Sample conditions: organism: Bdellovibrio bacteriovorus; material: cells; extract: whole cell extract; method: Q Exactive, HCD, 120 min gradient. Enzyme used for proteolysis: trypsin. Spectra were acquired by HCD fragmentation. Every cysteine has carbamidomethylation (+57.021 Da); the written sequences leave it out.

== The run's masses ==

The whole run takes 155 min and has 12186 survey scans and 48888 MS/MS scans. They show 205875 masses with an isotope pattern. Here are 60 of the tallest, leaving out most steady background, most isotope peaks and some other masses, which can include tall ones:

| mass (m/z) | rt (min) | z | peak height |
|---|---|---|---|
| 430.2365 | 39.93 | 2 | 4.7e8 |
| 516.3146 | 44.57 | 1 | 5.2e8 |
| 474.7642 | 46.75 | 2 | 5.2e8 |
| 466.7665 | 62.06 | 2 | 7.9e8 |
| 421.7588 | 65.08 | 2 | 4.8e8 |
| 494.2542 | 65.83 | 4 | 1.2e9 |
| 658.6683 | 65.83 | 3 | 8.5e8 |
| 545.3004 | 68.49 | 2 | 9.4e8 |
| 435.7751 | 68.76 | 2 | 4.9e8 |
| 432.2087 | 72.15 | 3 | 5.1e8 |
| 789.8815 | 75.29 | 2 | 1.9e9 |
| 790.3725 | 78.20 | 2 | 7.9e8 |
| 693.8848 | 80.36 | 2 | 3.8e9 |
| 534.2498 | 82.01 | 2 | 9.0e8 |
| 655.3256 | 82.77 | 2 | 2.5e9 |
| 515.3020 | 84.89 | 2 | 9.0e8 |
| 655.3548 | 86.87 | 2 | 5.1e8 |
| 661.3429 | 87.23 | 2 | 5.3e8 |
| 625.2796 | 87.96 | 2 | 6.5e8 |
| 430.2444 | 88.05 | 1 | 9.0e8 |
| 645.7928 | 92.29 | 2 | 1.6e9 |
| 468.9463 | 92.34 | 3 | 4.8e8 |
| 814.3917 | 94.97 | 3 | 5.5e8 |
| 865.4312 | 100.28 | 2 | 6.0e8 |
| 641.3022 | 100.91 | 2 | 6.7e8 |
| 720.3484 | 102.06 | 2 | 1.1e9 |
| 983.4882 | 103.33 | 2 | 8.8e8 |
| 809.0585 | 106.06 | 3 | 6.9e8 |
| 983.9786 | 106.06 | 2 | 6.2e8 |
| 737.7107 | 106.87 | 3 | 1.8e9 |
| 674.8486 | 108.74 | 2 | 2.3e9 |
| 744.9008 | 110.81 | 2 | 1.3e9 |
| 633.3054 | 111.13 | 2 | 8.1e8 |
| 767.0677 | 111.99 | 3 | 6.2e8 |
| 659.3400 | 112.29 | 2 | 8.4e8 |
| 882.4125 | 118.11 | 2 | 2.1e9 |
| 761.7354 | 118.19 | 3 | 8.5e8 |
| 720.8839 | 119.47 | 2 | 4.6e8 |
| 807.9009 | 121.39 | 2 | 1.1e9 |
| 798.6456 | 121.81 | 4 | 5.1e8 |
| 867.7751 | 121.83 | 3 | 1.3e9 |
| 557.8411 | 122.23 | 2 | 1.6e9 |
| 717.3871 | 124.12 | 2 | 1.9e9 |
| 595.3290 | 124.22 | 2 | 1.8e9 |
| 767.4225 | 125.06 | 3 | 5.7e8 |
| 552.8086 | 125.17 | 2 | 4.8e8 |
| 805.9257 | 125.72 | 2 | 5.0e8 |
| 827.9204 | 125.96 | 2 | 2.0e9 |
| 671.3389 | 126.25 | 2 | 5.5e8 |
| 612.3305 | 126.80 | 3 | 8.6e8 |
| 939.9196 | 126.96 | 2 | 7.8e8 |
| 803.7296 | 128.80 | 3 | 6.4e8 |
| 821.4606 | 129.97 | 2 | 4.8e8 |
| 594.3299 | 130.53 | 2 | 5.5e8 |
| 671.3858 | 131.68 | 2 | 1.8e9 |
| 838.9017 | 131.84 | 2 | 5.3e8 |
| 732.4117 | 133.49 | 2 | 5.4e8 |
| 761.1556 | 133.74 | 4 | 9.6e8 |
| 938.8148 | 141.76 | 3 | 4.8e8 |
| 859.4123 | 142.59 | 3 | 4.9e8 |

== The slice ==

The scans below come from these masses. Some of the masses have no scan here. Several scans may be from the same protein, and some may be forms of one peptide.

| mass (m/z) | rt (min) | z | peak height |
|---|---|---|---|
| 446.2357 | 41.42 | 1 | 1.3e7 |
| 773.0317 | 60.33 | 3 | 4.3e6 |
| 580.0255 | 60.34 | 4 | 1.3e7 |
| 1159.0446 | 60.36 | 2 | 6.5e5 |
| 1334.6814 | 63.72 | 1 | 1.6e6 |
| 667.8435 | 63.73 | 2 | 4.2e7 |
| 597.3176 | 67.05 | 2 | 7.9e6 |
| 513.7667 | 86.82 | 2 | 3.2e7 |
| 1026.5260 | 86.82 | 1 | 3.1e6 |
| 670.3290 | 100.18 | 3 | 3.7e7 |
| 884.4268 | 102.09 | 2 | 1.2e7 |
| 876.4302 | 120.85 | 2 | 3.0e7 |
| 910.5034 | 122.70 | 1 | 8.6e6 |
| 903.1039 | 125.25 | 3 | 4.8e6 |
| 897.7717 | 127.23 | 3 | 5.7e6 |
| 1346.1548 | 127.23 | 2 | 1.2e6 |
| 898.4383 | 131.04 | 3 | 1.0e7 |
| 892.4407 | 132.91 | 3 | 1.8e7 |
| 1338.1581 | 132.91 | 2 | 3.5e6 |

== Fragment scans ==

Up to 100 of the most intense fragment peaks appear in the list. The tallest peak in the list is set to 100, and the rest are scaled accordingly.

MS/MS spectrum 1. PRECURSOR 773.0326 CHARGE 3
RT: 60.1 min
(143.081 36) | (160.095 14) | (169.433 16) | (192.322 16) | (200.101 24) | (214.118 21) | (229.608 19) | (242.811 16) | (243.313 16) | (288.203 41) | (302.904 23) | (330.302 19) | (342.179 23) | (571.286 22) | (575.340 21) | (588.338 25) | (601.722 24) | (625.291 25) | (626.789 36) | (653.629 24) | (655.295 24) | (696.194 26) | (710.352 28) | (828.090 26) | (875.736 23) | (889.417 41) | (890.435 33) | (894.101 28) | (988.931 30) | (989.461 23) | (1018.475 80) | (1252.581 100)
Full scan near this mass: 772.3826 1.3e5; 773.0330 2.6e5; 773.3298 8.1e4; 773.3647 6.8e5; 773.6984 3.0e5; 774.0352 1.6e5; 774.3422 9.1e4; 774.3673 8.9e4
Peak assignments: y_2 +LR = 288.203; y_7 = 889.417; y_8 +E = 1018.475; y_10 +PH = 1252.581; y_10^2 = 626.789; b_2 +AA = 143.081; b_3 +A = 214.118; b_4 +Q = 342.179; int(AQ) = 200.101
Suggested sequence: AAAQQGNHSSLPHEDEVEELR
Confidence: 90%

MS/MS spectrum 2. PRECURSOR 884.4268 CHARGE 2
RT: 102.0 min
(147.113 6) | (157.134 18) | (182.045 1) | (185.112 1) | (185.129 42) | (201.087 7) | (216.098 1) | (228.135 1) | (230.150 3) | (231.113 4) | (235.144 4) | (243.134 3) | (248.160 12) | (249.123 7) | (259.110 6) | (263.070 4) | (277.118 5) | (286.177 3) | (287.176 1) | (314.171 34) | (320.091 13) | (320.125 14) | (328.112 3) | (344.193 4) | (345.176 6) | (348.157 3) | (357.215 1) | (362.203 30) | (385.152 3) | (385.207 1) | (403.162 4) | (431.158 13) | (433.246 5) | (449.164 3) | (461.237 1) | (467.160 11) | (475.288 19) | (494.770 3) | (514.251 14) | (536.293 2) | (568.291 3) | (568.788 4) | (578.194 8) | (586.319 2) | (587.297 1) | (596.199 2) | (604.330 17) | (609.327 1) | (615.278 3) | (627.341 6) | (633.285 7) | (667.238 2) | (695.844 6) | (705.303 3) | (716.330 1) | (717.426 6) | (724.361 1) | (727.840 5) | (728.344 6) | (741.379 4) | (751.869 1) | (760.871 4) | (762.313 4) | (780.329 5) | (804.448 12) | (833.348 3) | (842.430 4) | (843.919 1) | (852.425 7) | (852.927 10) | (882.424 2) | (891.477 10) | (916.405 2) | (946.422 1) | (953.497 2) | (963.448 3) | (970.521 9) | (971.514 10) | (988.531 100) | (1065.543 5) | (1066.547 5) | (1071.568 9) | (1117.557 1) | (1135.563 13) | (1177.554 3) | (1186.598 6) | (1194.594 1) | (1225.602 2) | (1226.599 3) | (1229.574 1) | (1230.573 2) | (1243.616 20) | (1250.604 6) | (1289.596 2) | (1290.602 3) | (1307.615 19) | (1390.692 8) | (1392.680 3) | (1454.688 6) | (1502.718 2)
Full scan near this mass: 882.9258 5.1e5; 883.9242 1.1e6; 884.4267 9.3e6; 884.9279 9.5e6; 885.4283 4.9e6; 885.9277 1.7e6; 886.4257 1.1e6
Peak assignments: y_1 +K = 147.113; y_2 +T = 248.160; y_3 +N = 362.203; y_4 +I = 475.288; y_5 +E = 604.330; y_7 +SL = 804.448; y_8 +S = 891.477; y_9 +P = 988.531; y_9^2 = 494.770; y_10 +M(+15.99) = 1135.563; y_10^2 = 568.291; y_11 +D = 1250.604; y_12 +G = 1307.615; y_13 +F = 1454.688; y_13^2 = 727.840; b_2 +LA = 185.129; b_3 +E = 314.171; b_4 +F = 461.237; b_6 +GD = 633.285; b_7 +M(+15.99) = 780.329; y_2-18 = 230.150; y_3-18 = 344.193; y_3-17 = 345.176; y_5-18 = 586.319; y_5-17 = 587.297; y_9-18 = 970.521; y_9-17 = 971.514; y_10-64 = 1071.568; y_10-18 = 1117.557; y_11-64 = 1186.598; y_12-64 = 1243.616; y_12-18 = 1289.596; y_13-64 = 1390.692; y_13-64^2 = 695.844; b_6-18 = 615.278; b_7-64 = 716.330; b_7-18 = 762.313; b_12-64 = 1229.574; a_2 = 157.134; a_3 = 286.177; a_4 = 433.246; parent-64^2 = 852.425; int(AE) = 201.087; int(NT) = 216.098; int(IN) = 228.135; int(LE) = 243.134; int(EF-28) = 249.123; int(EF-18) = 259.110; int(DM(+15.99)) = 263.070; int(EF) = 277.118; int(GDM(+15.99)) = 320.091; int(FGD) = 320.125; int(AEF) = 348.157; int(PSSL) = 385.207; int(EFGD) = 449.164; int(FGDM(+15.99)) = 467.160; int(PSSLE) = 514.251; y_10^2 M+1 = 568.788; y_13^2 M+1 = 728.344; parent-64^2 M+1 = 852.927; b_12-64 M+1 = 1230.573
Suggested sequence: LAEFGDM(+15.99)PSSLEINTK
Confidence: 99%

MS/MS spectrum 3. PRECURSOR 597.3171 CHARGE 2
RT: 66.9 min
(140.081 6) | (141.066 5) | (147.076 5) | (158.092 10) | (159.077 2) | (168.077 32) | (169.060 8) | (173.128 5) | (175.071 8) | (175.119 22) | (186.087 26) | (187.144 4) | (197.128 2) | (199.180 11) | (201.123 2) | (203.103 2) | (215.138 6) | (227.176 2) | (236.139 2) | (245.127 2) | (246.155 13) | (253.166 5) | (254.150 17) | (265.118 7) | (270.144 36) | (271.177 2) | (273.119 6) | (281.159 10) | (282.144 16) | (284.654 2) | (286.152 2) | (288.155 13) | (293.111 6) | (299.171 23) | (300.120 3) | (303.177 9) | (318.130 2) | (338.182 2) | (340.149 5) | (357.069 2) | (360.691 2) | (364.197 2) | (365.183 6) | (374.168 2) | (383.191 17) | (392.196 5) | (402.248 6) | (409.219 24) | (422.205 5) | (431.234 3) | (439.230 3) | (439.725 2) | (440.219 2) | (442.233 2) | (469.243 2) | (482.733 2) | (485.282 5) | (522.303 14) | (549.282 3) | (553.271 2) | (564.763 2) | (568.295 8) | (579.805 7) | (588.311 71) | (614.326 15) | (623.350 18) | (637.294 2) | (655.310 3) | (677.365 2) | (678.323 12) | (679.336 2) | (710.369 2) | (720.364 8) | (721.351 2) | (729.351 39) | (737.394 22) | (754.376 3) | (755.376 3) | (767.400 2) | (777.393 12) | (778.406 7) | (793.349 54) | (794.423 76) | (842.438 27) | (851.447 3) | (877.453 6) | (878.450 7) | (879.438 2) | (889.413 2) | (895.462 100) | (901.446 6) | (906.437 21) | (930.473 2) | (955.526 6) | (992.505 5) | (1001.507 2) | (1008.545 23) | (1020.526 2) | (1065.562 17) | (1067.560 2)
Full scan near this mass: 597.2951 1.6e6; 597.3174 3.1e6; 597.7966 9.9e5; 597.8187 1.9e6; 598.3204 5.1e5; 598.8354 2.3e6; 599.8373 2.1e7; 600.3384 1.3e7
Peak assignments: y_1 +R = 175.119; y_2 +A = 246.155; y_3 +Y = 409.219; y_4 +L = 522.303; y_5 +T = 623.350; y_6 +N = 737.394; y_8 +TG = 895.462; y_9 +I = 1008.545; y_10 +G = 1065.562; b_2 +QG = 186.087; b_3 +I = 299.171; y_3-17 = 392.196; y_5-18^2 = 303.177; y_6-17 = 720.364; y_6-17^2 = 360.691; y_7-17 = 777.393; y_8-18 = 877.453; y_8-17^2 = 439.725; b_2-18 = 168.077; b_2-17 = 169.060; b_3-18 = 281.159; b_3-17 = 282.144; b_4-17 = 383.191; b_5-18 = 439.230; b_6-18 = 553.271; b_7-17 = 655.310; b_8-18 = 767.400; b_9-18 = 930.473; b_10-18 = 1001.507; a_2 = 158.092; a_3 = 271.177; parent-18^2 = 588.311; int(TG-18) = 141.066; int(TG) = 159.077; int(IT-28) = 187.144; int(IT-18) = 197.128; int(IT) = 215.138; int(TGN) = 273.119; int(TGNT) = 374.168
Suggested sequence: QGITGNTLYAR
Confidence: 99%

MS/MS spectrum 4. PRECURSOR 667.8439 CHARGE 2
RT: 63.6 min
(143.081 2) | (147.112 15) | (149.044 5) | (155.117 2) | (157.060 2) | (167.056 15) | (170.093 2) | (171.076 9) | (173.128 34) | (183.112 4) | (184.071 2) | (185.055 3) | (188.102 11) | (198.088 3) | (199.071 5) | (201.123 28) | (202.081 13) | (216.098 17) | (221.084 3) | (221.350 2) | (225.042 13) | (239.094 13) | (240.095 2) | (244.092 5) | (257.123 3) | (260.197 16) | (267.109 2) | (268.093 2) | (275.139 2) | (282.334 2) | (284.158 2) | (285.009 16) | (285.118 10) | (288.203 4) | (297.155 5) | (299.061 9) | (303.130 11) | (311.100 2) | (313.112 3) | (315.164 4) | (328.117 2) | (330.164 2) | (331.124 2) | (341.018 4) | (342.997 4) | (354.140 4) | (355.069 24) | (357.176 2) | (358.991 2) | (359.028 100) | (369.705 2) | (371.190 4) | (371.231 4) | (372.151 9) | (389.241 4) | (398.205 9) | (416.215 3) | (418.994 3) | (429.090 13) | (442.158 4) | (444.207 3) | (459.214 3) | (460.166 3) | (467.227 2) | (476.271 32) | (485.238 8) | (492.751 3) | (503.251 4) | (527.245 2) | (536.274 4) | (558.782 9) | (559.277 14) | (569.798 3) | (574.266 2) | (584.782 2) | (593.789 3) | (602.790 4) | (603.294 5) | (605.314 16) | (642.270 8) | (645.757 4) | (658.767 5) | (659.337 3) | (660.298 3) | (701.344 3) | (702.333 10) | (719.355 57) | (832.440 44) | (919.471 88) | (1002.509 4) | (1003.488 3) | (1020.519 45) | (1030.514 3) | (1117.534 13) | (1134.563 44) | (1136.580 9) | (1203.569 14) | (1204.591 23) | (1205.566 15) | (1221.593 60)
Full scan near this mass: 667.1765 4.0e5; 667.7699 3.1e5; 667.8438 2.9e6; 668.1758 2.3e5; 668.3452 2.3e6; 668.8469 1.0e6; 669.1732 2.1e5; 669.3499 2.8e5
Peak assignments: y_1 +K = 147.112; y_2 +L = 260.197; y_3 +E = 389.241; y_4 +S = 476.271; y_5 +E = 605.314; y_6 +N = 719.355; y_7 +L = 832.440; y_8 +S = 919.471; y_9 +T = 1020.519; y_10 +N = 1134.563; y_11 +S = 1221.593; b_2 +IS = 201.123; b_3 +N = 315.164; b_4 +T = 416.215; b_5 +S = 503.251; y_3-18 = 371.231; y_6-18 = 701.344; y_6-17 = 702.333; y_9-18 = 1002.509; y_9-17 = 1003.488; y_10-17 = 1117.534; y_10-18^2 = 558.782; y_10-17^2 = 559.277; y_11-17^2 = 602.790; b_2-18 = 183.112; b_3-18 = 297.155; b_4-18 = 398.205; b_5-18 = 485.238; a_2 = 173.128; int(SN-18) = 184.071; int(NT-28) = 188.102; int(NT-18) = 198.088; int(SN) = 202.081; int(NT) = 216.098; int(NE) = 244.092; int(SNT-18) = 285.118; int(SNT) = 303.130; int(NES-18) = 313.112; int(SEL) = 330.164; int(NES) = 331.124; int(LNE) = 357.176; int(SLNE) = 444.207; int(NESE) = 460.166; y_11-17^2 M+1 = 603.294
Suggested sequence: ISNTSLNESELK
Confidence: 99%

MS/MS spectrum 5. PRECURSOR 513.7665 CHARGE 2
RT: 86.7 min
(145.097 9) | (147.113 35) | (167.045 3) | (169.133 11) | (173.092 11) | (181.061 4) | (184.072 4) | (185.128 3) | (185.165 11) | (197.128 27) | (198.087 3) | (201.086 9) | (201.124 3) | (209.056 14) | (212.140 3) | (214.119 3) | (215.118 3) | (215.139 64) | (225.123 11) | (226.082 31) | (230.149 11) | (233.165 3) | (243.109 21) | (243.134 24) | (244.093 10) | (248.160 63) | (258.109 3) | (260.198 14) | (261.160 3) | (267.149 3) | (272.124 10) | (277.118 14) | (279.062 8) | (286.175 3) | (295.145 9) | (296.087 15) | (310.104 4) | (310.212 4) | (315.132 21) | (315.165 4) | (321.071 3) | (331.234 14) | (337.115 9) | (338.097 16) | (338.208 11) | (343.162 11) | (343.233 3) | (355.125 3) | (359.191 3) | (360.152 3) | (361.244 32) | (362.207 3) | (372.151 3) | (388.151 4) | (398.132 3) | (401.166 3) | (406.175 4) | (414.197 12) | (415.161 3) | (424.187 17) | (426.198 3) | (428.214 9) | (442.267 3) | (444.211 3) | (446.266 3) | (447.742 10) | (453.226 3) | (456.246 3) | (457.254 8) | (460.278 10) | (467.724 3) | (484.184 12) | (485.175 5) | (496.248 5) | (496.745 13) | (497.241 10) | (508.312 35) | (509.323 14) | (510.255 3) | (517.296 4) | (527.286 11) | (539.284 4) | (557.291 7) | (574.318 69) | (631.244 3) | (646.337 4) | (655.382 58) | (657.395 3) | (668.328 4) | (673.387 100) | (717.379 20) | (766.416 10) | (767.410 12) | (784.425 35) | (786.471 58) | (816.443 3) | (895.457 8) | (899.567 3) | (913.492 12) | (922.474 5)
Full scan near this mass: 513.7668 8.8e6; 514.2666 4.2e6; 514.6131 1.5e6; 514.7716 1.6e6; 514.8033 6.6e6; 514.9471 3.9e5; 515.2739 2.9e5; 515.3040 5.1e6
Peak assignments: y_1 +K = 147.113; y_2 +T = 248.160; y_3 +L = 361.244; y_4 +F = 508.312; y_5 +F = 655.382; y_6 +E = 784.425; b_2 +NQ = 243.109; b_3 +E = 372.151; y_2-18 = 230.149; y_3-18 = 343.233; y_6-18 = 766.416; y_7-17 = 895.457; y_7-18^2 = 447.742; b_2-17 = 226.082; b_3-17 = 355.125; int(FLT) = 362.207; int(EFF-18) = 406.175; int(EFF) = 424.187
Suggested sequence: NQEFFLTK
Confidence: 99%
Probably mixed in: TAIAEAAPVAEAEAVK, charge 3, m/z 514.28; its peaks: b_2 = 173.092; b_3 = 286.175; y_5 = 517.296; b_6 = 557.291; y_6 = 646.337; y_7 = 717.379; y_8 = 816.443; y_9 = 913.492

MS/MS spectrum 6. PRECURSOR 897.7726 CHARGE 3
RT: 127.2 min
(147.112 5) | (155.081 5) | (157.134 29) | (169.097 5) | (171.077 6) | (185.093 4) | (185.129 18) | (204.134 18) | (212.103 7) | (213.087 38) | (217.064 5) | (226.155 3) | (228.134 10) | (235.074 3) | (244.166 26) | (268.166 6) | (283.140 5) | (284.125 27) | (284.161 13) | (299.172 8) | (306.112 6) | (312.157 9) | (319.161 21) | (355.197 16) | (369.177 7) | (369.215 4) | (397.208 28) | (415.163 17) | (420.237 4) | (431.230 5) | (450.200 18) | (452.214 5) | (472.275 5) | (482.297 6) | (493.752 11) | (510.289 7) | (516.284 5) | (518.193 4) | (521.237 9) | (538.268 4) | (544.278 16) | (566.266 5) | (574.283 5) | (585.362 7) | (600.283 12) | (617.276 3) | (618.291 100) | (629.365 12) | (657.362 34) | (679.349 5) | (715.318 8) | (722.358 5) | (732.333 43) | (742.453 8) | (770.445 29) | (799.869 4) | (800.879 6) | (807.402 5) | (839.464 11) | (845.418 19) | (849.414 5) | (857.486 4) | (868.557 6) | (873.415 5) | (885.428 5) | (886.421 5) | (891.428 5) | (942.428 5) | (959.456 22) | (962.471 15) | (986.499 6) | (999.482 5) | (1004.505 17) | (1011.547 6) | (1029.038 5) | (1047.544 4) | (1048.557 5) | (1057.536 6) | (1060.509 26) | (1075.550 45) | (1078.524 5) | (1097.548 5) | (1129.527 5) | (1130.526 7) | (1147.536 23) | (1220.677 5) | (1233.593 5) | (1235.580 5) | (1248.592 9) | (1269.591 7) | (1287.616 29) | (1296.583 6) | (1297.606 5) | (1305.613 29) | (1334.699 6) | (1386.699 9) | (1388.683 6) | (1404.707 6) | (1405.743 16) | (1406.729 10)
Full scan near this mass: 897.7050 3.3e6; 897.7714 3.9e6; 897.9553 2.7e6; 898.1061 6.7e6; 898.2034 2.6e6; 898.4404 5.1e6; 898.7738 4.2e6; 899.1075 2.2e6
Peak assignments: y_1 +K = 147.112; y_2 +G = 204.134; y_3 +D = 319.161; y_4 +M = 450.200; y_5 +A = 521.237; y_6 +P = 618.291; y_7 +N = 732.333; y_8 +L = 845.418; y_9 +N = 959.456; y_10 +T = 1060.509; y_11 +S = 1147.536; y_11^2 = 574.283; y_12 +T = 1248.592; y_13 +G = 1305.613; b_3 +LPG = 268.166; b_4 +E = 397.208; b_5 +L = 510.289; b_6 +F = 657.362; b_7 +I = 770.445; b_8 +S = 857.486; b_9 +M(+15.99) = 1004.505; b_10 +A = 1075.550; b_12 +PD = 1287.616; b_13 +V = 1386.699; y_6-18 = 600.283; y_7-17 = 715.318; y_9-17 = 942.428; y_11-18 = 1129.527; y_11-17 = 1130.526; y_16-18^2 = 799.869; b_8-18 = 839.464; b_9-18 = 986.499; b_10-64 = 1011.547; b_10-18 = 1057.536; a_4 = 369.215; a_5 = 482.297; a_6 = 629.365; a_7 = 742.453; int(PG) = 155.081; int(AP) = 169.097; int(PD-28) = 185.093; int(NP) = 212.103; int(PD) = 213.087; int(SM(+15.99)-18) = 217.064; int(NL) = 228.134; int(SM(+15.99)) = 235.074; int(NPA) = 283.140; int(PGE) = 284.125; int(SM(+15.99)A) = 306.112; int(PDV) = 312.157; int(PDVG) = 369.177; int(PAMD) = 415.163; int(PGELF) = 544.278
Suggested sequence: LPGELFISM(+15.99)APDVGTSTNLNPAMDGK
Confidence: 99%

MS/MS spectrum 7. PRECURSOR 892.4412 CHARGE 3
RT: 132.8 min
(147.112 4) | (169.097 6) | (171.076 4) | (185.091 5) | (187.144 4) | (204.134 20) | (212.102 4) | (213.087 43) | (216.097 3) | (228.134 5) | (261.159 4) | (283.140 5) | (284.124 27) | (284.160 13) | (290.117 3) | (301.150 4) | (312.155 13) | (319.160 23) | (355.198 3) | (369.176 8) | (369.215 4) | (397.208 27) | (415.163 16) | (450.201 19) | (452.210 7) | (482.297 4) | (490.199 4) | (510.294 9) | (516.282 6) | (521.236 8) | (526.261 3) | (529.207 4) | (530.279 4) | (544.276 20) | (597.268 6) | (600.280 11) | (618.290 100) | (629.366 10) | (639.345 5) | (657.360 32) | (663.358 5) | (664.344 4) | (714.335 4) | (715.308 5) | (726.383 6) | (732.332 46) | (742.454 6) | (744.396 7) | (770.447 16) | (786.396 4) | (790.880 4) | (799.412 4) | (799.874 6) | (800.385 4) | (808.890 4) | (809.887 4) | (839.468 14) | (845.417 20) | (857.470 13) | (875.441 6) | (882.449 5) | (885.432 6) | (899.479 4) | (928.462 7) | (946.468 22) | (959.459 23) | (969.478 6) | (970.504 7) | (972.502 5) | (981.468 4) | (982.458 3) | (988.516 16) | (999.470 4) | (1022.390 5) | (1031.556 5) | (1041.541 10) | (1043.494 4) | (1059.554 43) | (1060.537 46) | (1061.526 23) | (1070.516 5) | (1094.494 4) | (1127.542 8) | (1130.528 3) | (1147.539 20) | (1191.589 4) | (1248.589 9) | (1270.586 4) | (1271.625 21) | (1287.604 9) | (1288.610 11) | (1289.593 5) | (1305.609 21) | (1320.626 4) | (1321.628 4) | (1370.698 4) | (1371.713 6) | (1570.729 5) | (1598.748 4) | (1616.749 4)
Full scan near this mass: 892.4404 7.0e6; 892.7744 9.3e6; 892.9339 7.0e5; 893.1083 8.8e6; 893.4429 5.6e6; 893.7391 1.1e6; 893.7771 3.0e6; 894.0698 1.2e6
Relative to scan 6, this peptide measures about 15.99 Da lighter. Recurring here: that scan's y_5, y_6, y_7, y_8, y_9, y_11, y_12 and y_13. Shifted by that mass: scan 6's b_9 to 988.516, b_10 to 1059.554, b_12 to 1271.625, b_13 to 1370.698.
Peak assignments: y_1 +K = 147.112; y_2 +G = 204.134; y_3 +D = 319.160; y_4 +M = 450.201; y_5 +A = 521.236; y_6 +P = 618.290; y_7 +N = 732.332; y_8 +L = 845.417; y_9 +N = 959.459; y_11 +ST = 1147.539; y_12 +T = 1248.589; y_13 +G = 1305.609; y_16 +PDV = 1616.749; b_4 = 397.208; b_5 +L = 510.294; b_6 +F = 657.360; b_7 +I = 770.447; b_8 +S = 857.470; b_9 +M = 988.516; b_10 +A = 1059.554; b_12 +PD = 1271.625; b_13 +V = 1370.698; y_3-18 = 301.150; y_6-18 = 600.280; y_7-17 = 715.308; y_13-18 = 1287.604; y_16-18 = 1598.748; y_16-18^2 = 799.874; b_6-18 = 639.345; b_8-18 = 839.468; b_9-18 = 970.504; b_10-18 = 1041.541; a_4 = 369.215; a_5 = 482.297; a_6 = 629.366; a_10 = 1031.556; int(AP) = 169.097; int(PD-28) = 185.091; int(NP) = 212.102; int(PD) = 213.087; int(TN) = 216.097; int(NL) = 228.134; int(LF) = 261.159; int(NPA) = 283.140; int(PGE) = 284.124; int(SMA) = 290.117; int(PDV) = 312.155; int(PDVG) = 369.176; int(MAPD) = 415.163; int(PGELF) = 544.276; y_13-18 M+1 = 1288.610; b_13 M+1 = 1371.713
Suggested sequence: LPGELFISMAPDVGTSTNLNPAMDGK
Confidence: 99%
Probably mixed in: TLSYEEYLFLMGYR, charge 2, m/z 892.93; its peaks: y_6 = 786.396; y_7 = 899.479; b_8 = 999.470; y_9 = 1191.589; y_10 = 1320.626; y_12 = 1570.729

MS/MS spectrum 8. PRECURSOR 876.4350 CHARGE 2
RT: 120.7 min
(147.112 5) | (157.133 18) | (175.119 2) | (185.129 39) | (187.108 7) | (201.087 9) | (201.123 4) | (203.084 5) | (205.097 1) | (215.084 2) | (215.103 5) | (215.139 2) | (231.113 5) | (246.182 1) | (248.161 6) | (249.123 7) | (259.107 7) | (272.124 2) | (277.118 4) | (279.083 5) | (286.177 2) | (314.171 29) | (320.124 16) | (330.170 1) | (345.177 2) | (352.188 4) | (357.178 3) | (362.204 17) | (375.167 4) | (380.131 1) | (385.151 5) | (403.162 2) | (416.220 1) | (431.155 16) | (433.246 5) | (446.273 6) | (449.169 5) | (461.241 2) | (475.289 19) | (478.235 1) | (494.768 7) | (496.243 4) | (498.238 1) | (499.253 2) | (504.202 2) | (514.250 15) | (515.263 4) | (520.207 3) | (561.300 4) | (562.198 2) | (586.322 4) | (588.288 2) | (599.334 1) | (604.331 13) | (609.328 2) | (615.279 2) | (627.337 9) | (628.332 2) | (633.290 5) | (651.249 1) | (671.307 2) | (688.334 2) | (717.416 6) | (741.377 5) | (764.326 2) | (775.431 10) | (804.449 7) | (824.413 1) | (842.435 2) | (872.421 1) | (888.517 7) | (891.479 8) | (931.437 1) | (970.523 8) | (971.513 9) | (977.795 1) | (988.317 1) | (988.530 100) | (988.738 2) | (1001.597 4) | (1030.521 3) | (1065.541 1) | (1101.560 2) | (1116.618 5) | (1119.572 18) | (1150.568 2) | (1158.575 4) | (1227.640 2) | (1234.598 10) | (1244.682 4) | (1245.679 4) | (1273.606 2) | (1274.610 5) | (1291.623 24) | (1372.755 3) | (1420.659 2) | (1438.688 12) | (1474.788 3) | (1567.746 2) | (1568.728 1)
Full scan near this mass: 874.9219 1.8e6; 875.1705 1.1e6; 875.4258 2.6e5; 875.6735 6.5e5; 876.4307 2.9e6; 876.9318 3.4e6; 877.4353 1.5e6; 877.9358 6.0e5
Relative to scan 2, this peptide measures about 15.98 Da lighter. Recurring here: that scan's y_2, y_3, y_4, y_5, y_7, y_8, y_9 and y_9^2. Shifted by that mass: that scan's y_10 to 1119.572, y_11 to 1234.598, y_12 to 1291.623, y_13 to 1438.688.
Peak assignments: y_1 +K = 147.112; y_2 +T = 248.161; y_3 +N = 362.204; y_4 +I = 475.289; y_5 +E = 604.331; y_6 +L = 717.416; y_7 +S = 804.449; y_8 +S = 891.479; y_9 +P = 988.530; y_9^2 = 494.768; y_10 +M = 1119.572; y_11 +D = 1234.598; y_12 +G = 1291.623; y_13 +F = 1438.688; y_14 +E = 1567.746; b_2 +LA = 185.129; b_3 +E = 314.171; b_4 +F = 461.241; b_6 +GD = 633.290; b_7 +M = 764.326; y_3-17 = 345.177; y_5-18 = 586.322; y_9-18 = 970.523; y_9-17 = 971.513; y_10-18 = 1101.560; y_12-18 = 1273.606; b_6-18 = 615.279; a_2 = 157.133; a_3 = 286.177; a_4 = 433.246; int(AE) = 201.087; int(SL) = 201.123; int(FG) = 205.097; int(EF-28) = 249.123; int(EF-18) = 259.107; int(PSS) = 272.124; int(EF) = 277.118; int(FGD) = 320.124; int(EIN) = 357.178; int(MPSS) = 403.162; int(EFGD) = 449.169; int(PSSLE) = 514.250; int(PSSLEI) = 627.337
Suggested sequence: LAEFGDMPSSLEINTK
Confidence: 90%

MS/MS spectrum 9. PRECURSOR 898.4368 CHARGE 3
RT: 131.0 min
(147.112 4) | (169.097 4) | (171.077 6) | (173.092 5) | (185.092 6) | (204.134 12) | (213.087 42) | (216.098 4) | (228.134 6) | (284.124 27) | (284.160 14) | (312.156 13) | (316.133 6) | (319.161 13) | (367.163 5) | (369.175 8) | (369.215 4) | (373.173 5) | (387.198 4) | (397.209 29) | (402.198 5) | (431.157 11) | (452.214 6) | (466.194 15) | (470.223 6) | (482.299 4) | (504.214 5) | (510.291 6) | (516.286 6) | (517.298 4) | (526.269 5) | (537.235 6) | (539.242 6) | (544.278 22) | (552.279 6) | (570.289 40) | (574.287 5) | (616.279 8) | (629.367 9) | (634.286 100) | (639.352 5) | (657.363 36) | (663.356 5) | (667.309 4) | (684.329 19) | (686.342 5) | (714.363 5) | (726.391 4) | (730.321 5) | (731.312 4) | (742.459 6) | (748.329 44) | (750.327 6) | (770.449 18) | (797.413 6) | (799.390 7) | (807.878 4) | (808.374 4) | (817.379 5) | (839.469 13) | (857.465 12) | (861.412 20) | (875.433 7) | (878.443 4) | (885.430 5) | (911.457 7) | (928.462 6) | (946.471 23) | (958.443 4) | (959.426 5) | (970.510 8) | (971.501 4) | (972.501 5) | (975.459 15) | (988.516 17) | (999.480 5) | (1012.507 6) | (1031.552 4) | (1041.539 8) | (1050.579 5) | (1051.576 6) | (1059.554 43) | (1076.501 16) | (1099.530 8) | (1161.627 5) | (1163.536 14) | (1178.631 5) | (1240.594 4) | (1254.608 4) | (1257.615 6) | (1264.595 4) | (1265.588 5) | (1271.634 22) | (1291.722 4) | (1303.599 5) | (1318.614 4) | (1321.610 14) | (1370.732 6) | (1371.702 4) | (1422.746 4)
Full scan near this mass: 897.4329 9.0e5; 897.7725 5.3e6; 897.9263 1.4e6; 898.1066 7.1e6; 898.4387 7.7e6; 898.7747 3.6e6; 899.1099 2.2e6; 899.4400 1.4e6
Peak assignments: y_1 +K = 147.112; y_2 +G = 204.134; y_3 +D = 319.161; y_4 +M(+15.99) = 466.194; y_5 +A = 537.235; y_6 +P = 634.286; y_7 +N = 748.329; y_8 +L = 861.412; y_9 +N = 975.459; y_10 +T = 1076.501; y_11 +S = 1163.536; y_12 +T = 1264.595; y_13 +G = 1321.610; b_4 = 397.209; b_5 +L = 510.291; b_6 +F = 657.363; b_7 +I = 770.449; b_8 +S = 857.465; b_9 +M = 988.516; b_10 +A = 1059.554; b_12 +PD = 1271.634; y_4-64 = 402.198; y_6-64 = 570.289; y_6-18 = 616.279; y_7-64 = 684.329; y_7-18 = 730.321; y_7-17 = 731.312; y_8-64 = 797.413; y_9-64 = 911.457; y_9-17 = 958.443; y_10-64 = 1012.507; y_11-64 = 1099.530; y_13-64 = 1257.615; y_13-18 = 1303.599; y_16-18^2 = 807.878; y_16-17^2 = 808.374; b_6-18 = 639.352; b_8-18 = 839.469; b_9-18 = 970.510; b_10-18 = 1041.539; a_4 = 369.215; a_5 = 482.299; a_6 = 629.367; int(AP) = 169.097; int(PD-28) = 185.092; int(PD) = 213.087; int(TN) = 216.098; int(NL) = 228.134; int(PGE) = 284.124; int(PDV) = 312.156; int(PAM(+15.99)) = 316.133; int(PDVG) = 369.175; int(DVGT) = 373.173; int(PAM(+15.99)D) = 431.157; int(PDVGT) = 470.223; int(PGELF) = 544.278; y_12 M+1 = 1265.588
Suggested sequence: LPGELFISMAPDVGTSTNLNPAM(+15.99)DGK selected as M+2
Confidence: 99%

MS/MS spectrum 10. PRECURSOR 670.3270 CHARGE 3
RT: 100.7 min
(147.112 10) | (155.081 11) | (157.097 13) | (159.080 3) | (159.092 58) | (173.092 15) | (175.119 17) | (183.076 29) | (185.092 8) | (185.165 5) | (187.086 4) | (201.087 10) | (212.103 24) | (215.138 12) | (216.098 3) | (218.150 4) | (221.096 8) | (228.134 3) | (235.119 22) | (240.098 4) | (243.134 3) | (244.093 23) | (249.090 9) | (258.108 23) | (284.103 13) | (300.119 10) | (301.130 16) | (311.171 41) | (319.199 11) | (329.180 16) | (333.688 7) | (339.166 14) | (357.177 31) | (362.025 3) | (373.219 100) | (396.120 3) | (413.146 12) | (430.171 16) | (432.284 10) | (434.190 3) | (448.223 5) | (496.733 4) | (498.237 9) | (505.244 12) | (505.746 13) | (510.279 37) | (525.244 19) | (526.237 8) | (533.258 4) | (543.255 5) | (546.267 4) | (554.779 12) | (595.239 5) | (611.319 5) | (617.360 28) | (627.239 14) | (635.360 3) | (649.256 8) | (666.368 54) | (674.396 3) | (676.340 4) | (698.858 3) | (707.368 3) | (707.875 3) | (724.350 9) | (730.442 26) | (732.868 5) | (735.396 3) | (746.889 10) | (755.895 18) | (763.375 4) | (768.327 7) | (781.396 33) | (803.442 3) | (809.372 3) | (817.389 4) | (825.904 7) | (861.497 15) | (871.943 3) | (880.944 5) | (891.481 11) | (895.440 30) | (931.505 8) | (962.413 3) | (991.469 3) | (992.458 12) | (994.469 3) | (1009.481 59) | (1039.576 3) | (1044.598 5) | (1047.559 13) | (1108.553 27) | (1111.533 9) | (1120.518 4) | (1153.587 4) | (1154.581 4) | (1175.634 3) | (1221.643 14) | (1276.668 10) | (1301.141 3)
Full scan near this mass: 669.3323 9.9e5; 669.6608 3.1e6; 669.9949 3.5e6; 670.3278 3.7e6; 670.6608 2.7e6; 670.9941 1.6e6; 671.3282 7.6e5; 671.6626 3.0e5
Peak assignments: y_1 +K = 147.112; y_2 +A = 218.150; y_3 +T = 319.199; y_4 +L = 432.284; y_6 +GQ = 617.360; y_7 +L = 730.442; y_8 +M = 861.497; y_9 +W = 1047.559; y_10 +Q = 1175.634; y_11 +T = 1276.668; y_12^2 +H = 707.368; y_13^2 +P = 755.895; y_15^2 +SY = 880.944; b_2 +M(+15.99)T = 249.090; b_8 = 962.413; y_12-17^2 = 698.858; y_13-18^2 = 746.889; y_15-18^2 = 871.943; b_2-64 = 185.092; a_2 = 221.096; imm W = 159.092; y_12^2 M+1 = 707.875
Suggested sequence: M(+15.99)TSYPHTQWMLGQLTAK
Confidence: 99%

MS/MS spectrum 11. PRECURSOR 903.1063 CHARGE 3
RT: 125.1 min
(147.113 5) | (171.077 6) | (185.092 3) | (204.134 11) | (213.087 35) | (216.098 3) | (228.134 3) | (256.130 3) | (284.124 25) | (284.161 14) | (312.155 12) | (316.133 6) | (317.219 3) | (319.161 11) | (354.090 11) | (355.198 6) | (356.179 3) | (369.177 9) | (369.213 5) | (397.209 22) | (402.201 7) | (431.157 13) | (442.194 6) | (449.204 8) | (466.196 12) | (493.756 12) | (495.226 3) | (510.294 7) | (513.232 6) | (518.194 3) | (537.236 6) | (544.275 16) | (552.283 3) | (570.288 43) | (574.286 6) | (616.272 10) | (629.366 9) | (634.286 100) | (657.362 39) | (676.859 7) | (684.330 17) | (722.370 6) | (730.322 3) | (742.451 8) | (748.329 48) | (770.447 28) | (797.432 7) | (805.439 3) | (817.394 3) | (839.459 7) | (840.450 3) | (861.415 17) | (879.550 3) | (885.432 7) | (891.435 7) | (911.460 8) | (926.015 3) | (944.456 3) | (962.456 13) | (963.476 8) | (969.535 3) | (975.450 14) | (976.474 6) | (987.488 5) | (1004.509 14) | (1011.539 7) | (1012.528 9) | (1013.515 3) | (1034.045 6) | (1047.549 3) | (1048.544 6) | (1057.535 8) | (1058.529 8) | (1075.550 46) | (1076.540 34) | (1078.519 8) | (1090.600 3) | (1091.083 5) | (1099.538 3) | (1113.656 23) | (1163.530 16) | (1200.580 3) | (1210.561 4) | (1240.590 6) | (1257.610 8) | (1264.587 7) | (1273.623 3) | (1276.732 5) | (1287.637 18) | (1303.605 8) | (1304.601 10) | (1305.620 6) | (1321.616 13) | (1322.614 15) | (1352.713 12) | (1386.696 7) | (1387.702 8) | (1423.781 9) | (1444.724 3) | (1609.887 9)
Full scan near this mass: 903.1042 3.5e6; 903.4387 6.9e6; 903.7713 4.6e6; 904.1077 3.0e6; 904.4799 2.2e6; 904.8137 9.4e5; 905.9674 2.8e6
Compared with scan 6, the neutral mass is about 16.00 Da heavier. Shared peaks include that scan's b_7, b_9, b_10, b_12, b_13, y_1, y_2 and y_3. Moved by the same mass: that scan's y_4 to 466.196, y_5 to 537.236, y_6 to 634.286, y_7 to 748.329, y_8 to 861.415.
Peak assignments: y_1 +K = 147.113; y_2 +G = 204.134; y_3 +D = 319.161; y_4 +M(+15.99) = 466.196; y_5 +A = 537.236; y_6 +P = 634.286; y_7 +N = 748.329; y_8 +L = 861.415; y_9 +N = 975.450; y_11 +ST = 1163.530; y_12 +T = 1264.587; y_13 +G = 1321.616; b_4 = 397.209; b_5 +L = 510.294; b_6 +F = 657.362; b_7 +I = 770.447; b_9 +SM(+15.99) = 1004.509; b_10 +A = 1075.550; b_12 +PD = 1287.637; b_13 +V = 1386.696; y_4-64 = 402.201; y_6-64 = 570.288; y_6-18 = 616.272; y_7-64 = 684.330; y_7-18 = 730.322; y_9-64 = 911.460; y_11-64 = 1099.538; y_12-64 = 1200.580; y_13-64 = 1257.610; y_13-18 = 1303.605; b_8-18 = 839.459; b_10-18 = 1057.535; a_4 = 369.213; a_6 = 629.366; a_7 = 742.451; a_10 = 1047.549; int(PD-28) = 185.092; int(PD) = 213.087; int(TN) = 216.098; int(NL) = 228.134; int(PGE) = 284.124; int(PDV) = 312.155; int(M(+15.99)AP) = 316.133; int(PDVG) = 369.177; int(M(+15.99)APD) = 431.157; int(FISM(+15.99)) = 495.226; int(PGELF) = 544.275; b_10-18 M+1 = 1058.529; y_13-18 M+1 = 1304.601; y_13 M+1 = 1322.614; b_13 M+1 = 1387.702
Suggested sequence: LPGELFISM(+15.99)APDVGTSTNLNPAM(+15.99)DGK
Confidence: 99%

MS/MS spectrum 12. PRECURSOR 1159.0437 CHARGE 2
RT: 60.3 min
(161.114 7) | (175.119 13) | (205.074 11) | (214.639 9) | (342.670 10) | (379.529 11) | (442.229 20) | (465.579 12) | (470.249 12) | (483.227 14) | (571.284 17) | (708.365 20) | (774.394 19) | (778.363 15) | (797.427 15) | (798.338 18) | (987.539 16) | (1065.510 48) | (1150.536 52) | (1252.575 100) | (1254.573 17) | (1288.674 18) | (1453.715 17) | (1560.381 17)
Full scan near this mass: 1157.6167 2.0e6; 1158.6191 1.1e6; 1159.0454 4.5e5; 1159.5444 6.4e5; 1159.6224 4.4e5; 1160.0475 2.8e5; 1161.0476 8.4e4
Peak assignments: y_1 +R = 175.119; y_6 = 774.394; y_10 = 1252.575; b_8 = 778.363; b_11 +SSL = 1065.510; parent-17^2 = 1150.536
Suggested sequence: AAAQQGNHSSLPHEDEVEELR
Confidence: 60%

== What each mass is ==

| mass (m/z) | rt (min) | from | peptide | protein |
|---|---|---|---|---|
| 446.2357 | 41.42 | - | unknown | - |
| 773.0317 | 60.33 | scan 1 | AAAQQGNHSSLPHEDEVEELR | ace |
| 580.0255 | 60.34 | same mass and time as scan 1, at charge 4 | AAAQQGNHSSLPHEDEVEELR | ace |
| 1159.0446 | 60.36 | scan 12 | AAAQQGNHSSLPHEDEVEELR (uncertain) | ace, if the peptide is right |
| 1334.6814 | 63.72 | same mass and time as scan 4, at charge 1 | ISNTSLNESELK | ace |
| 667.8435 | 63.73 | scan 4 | ISNTSLNESELK | ace |
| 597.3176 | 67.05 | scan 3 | QGITGNTLYAR | ace |
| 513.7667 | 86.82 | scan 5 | NQEFFLTK | ace |
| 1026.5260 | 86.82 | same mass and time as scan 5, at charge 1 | NQEFFLTK | ace |
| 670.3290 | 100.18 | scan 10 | M(+15.99)TSYPHTQWMLGQLTAK | ace |
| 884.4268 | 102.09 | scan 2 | LAEFGDM(+15.99)PSSLEINTK | ace |
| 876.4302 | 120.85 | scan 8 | LAEFGDMPSSLEINTK | ace |
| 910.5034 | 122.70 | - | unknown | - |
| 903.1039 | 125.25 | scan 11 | LPGELFISM(+15.99)APDVGTSTNLNPAM(+15.99)DGK | ace |
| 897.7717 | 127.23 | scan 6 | LPGELFISM(+15.99)APDVGTSTNLNPAMDGK | ace |
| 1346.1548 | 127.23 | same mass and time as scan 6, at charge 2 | LPGELFISM(+15.99)APDVGTSTNLNPAMDGK | ace |
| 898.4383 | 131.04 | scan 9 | LPGELFISMAPDVGTSTNLNPAM(+15.99)DGK selected as M+2 | ace |
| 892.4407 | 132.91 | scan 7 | LPGELFISMAPDVGTSTNLNPAMDGK | ace |
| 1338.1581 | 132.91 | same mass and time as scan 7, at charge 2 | LPGELFISMAPDVGTSTNLNPAMDGK | ace |

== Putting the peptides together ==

- Scans 1, 2, 3, 4, 5, 6, 7, 8, 9, 10 and 11: 7 peptides of Pyruvate dehydrogenase E1 component (ace, Q6MQR6). These scans cover residues 357-377, 380-390, 422-462, 466-477 and 492-517 of its 938 residues. Scan 12 may belong here too.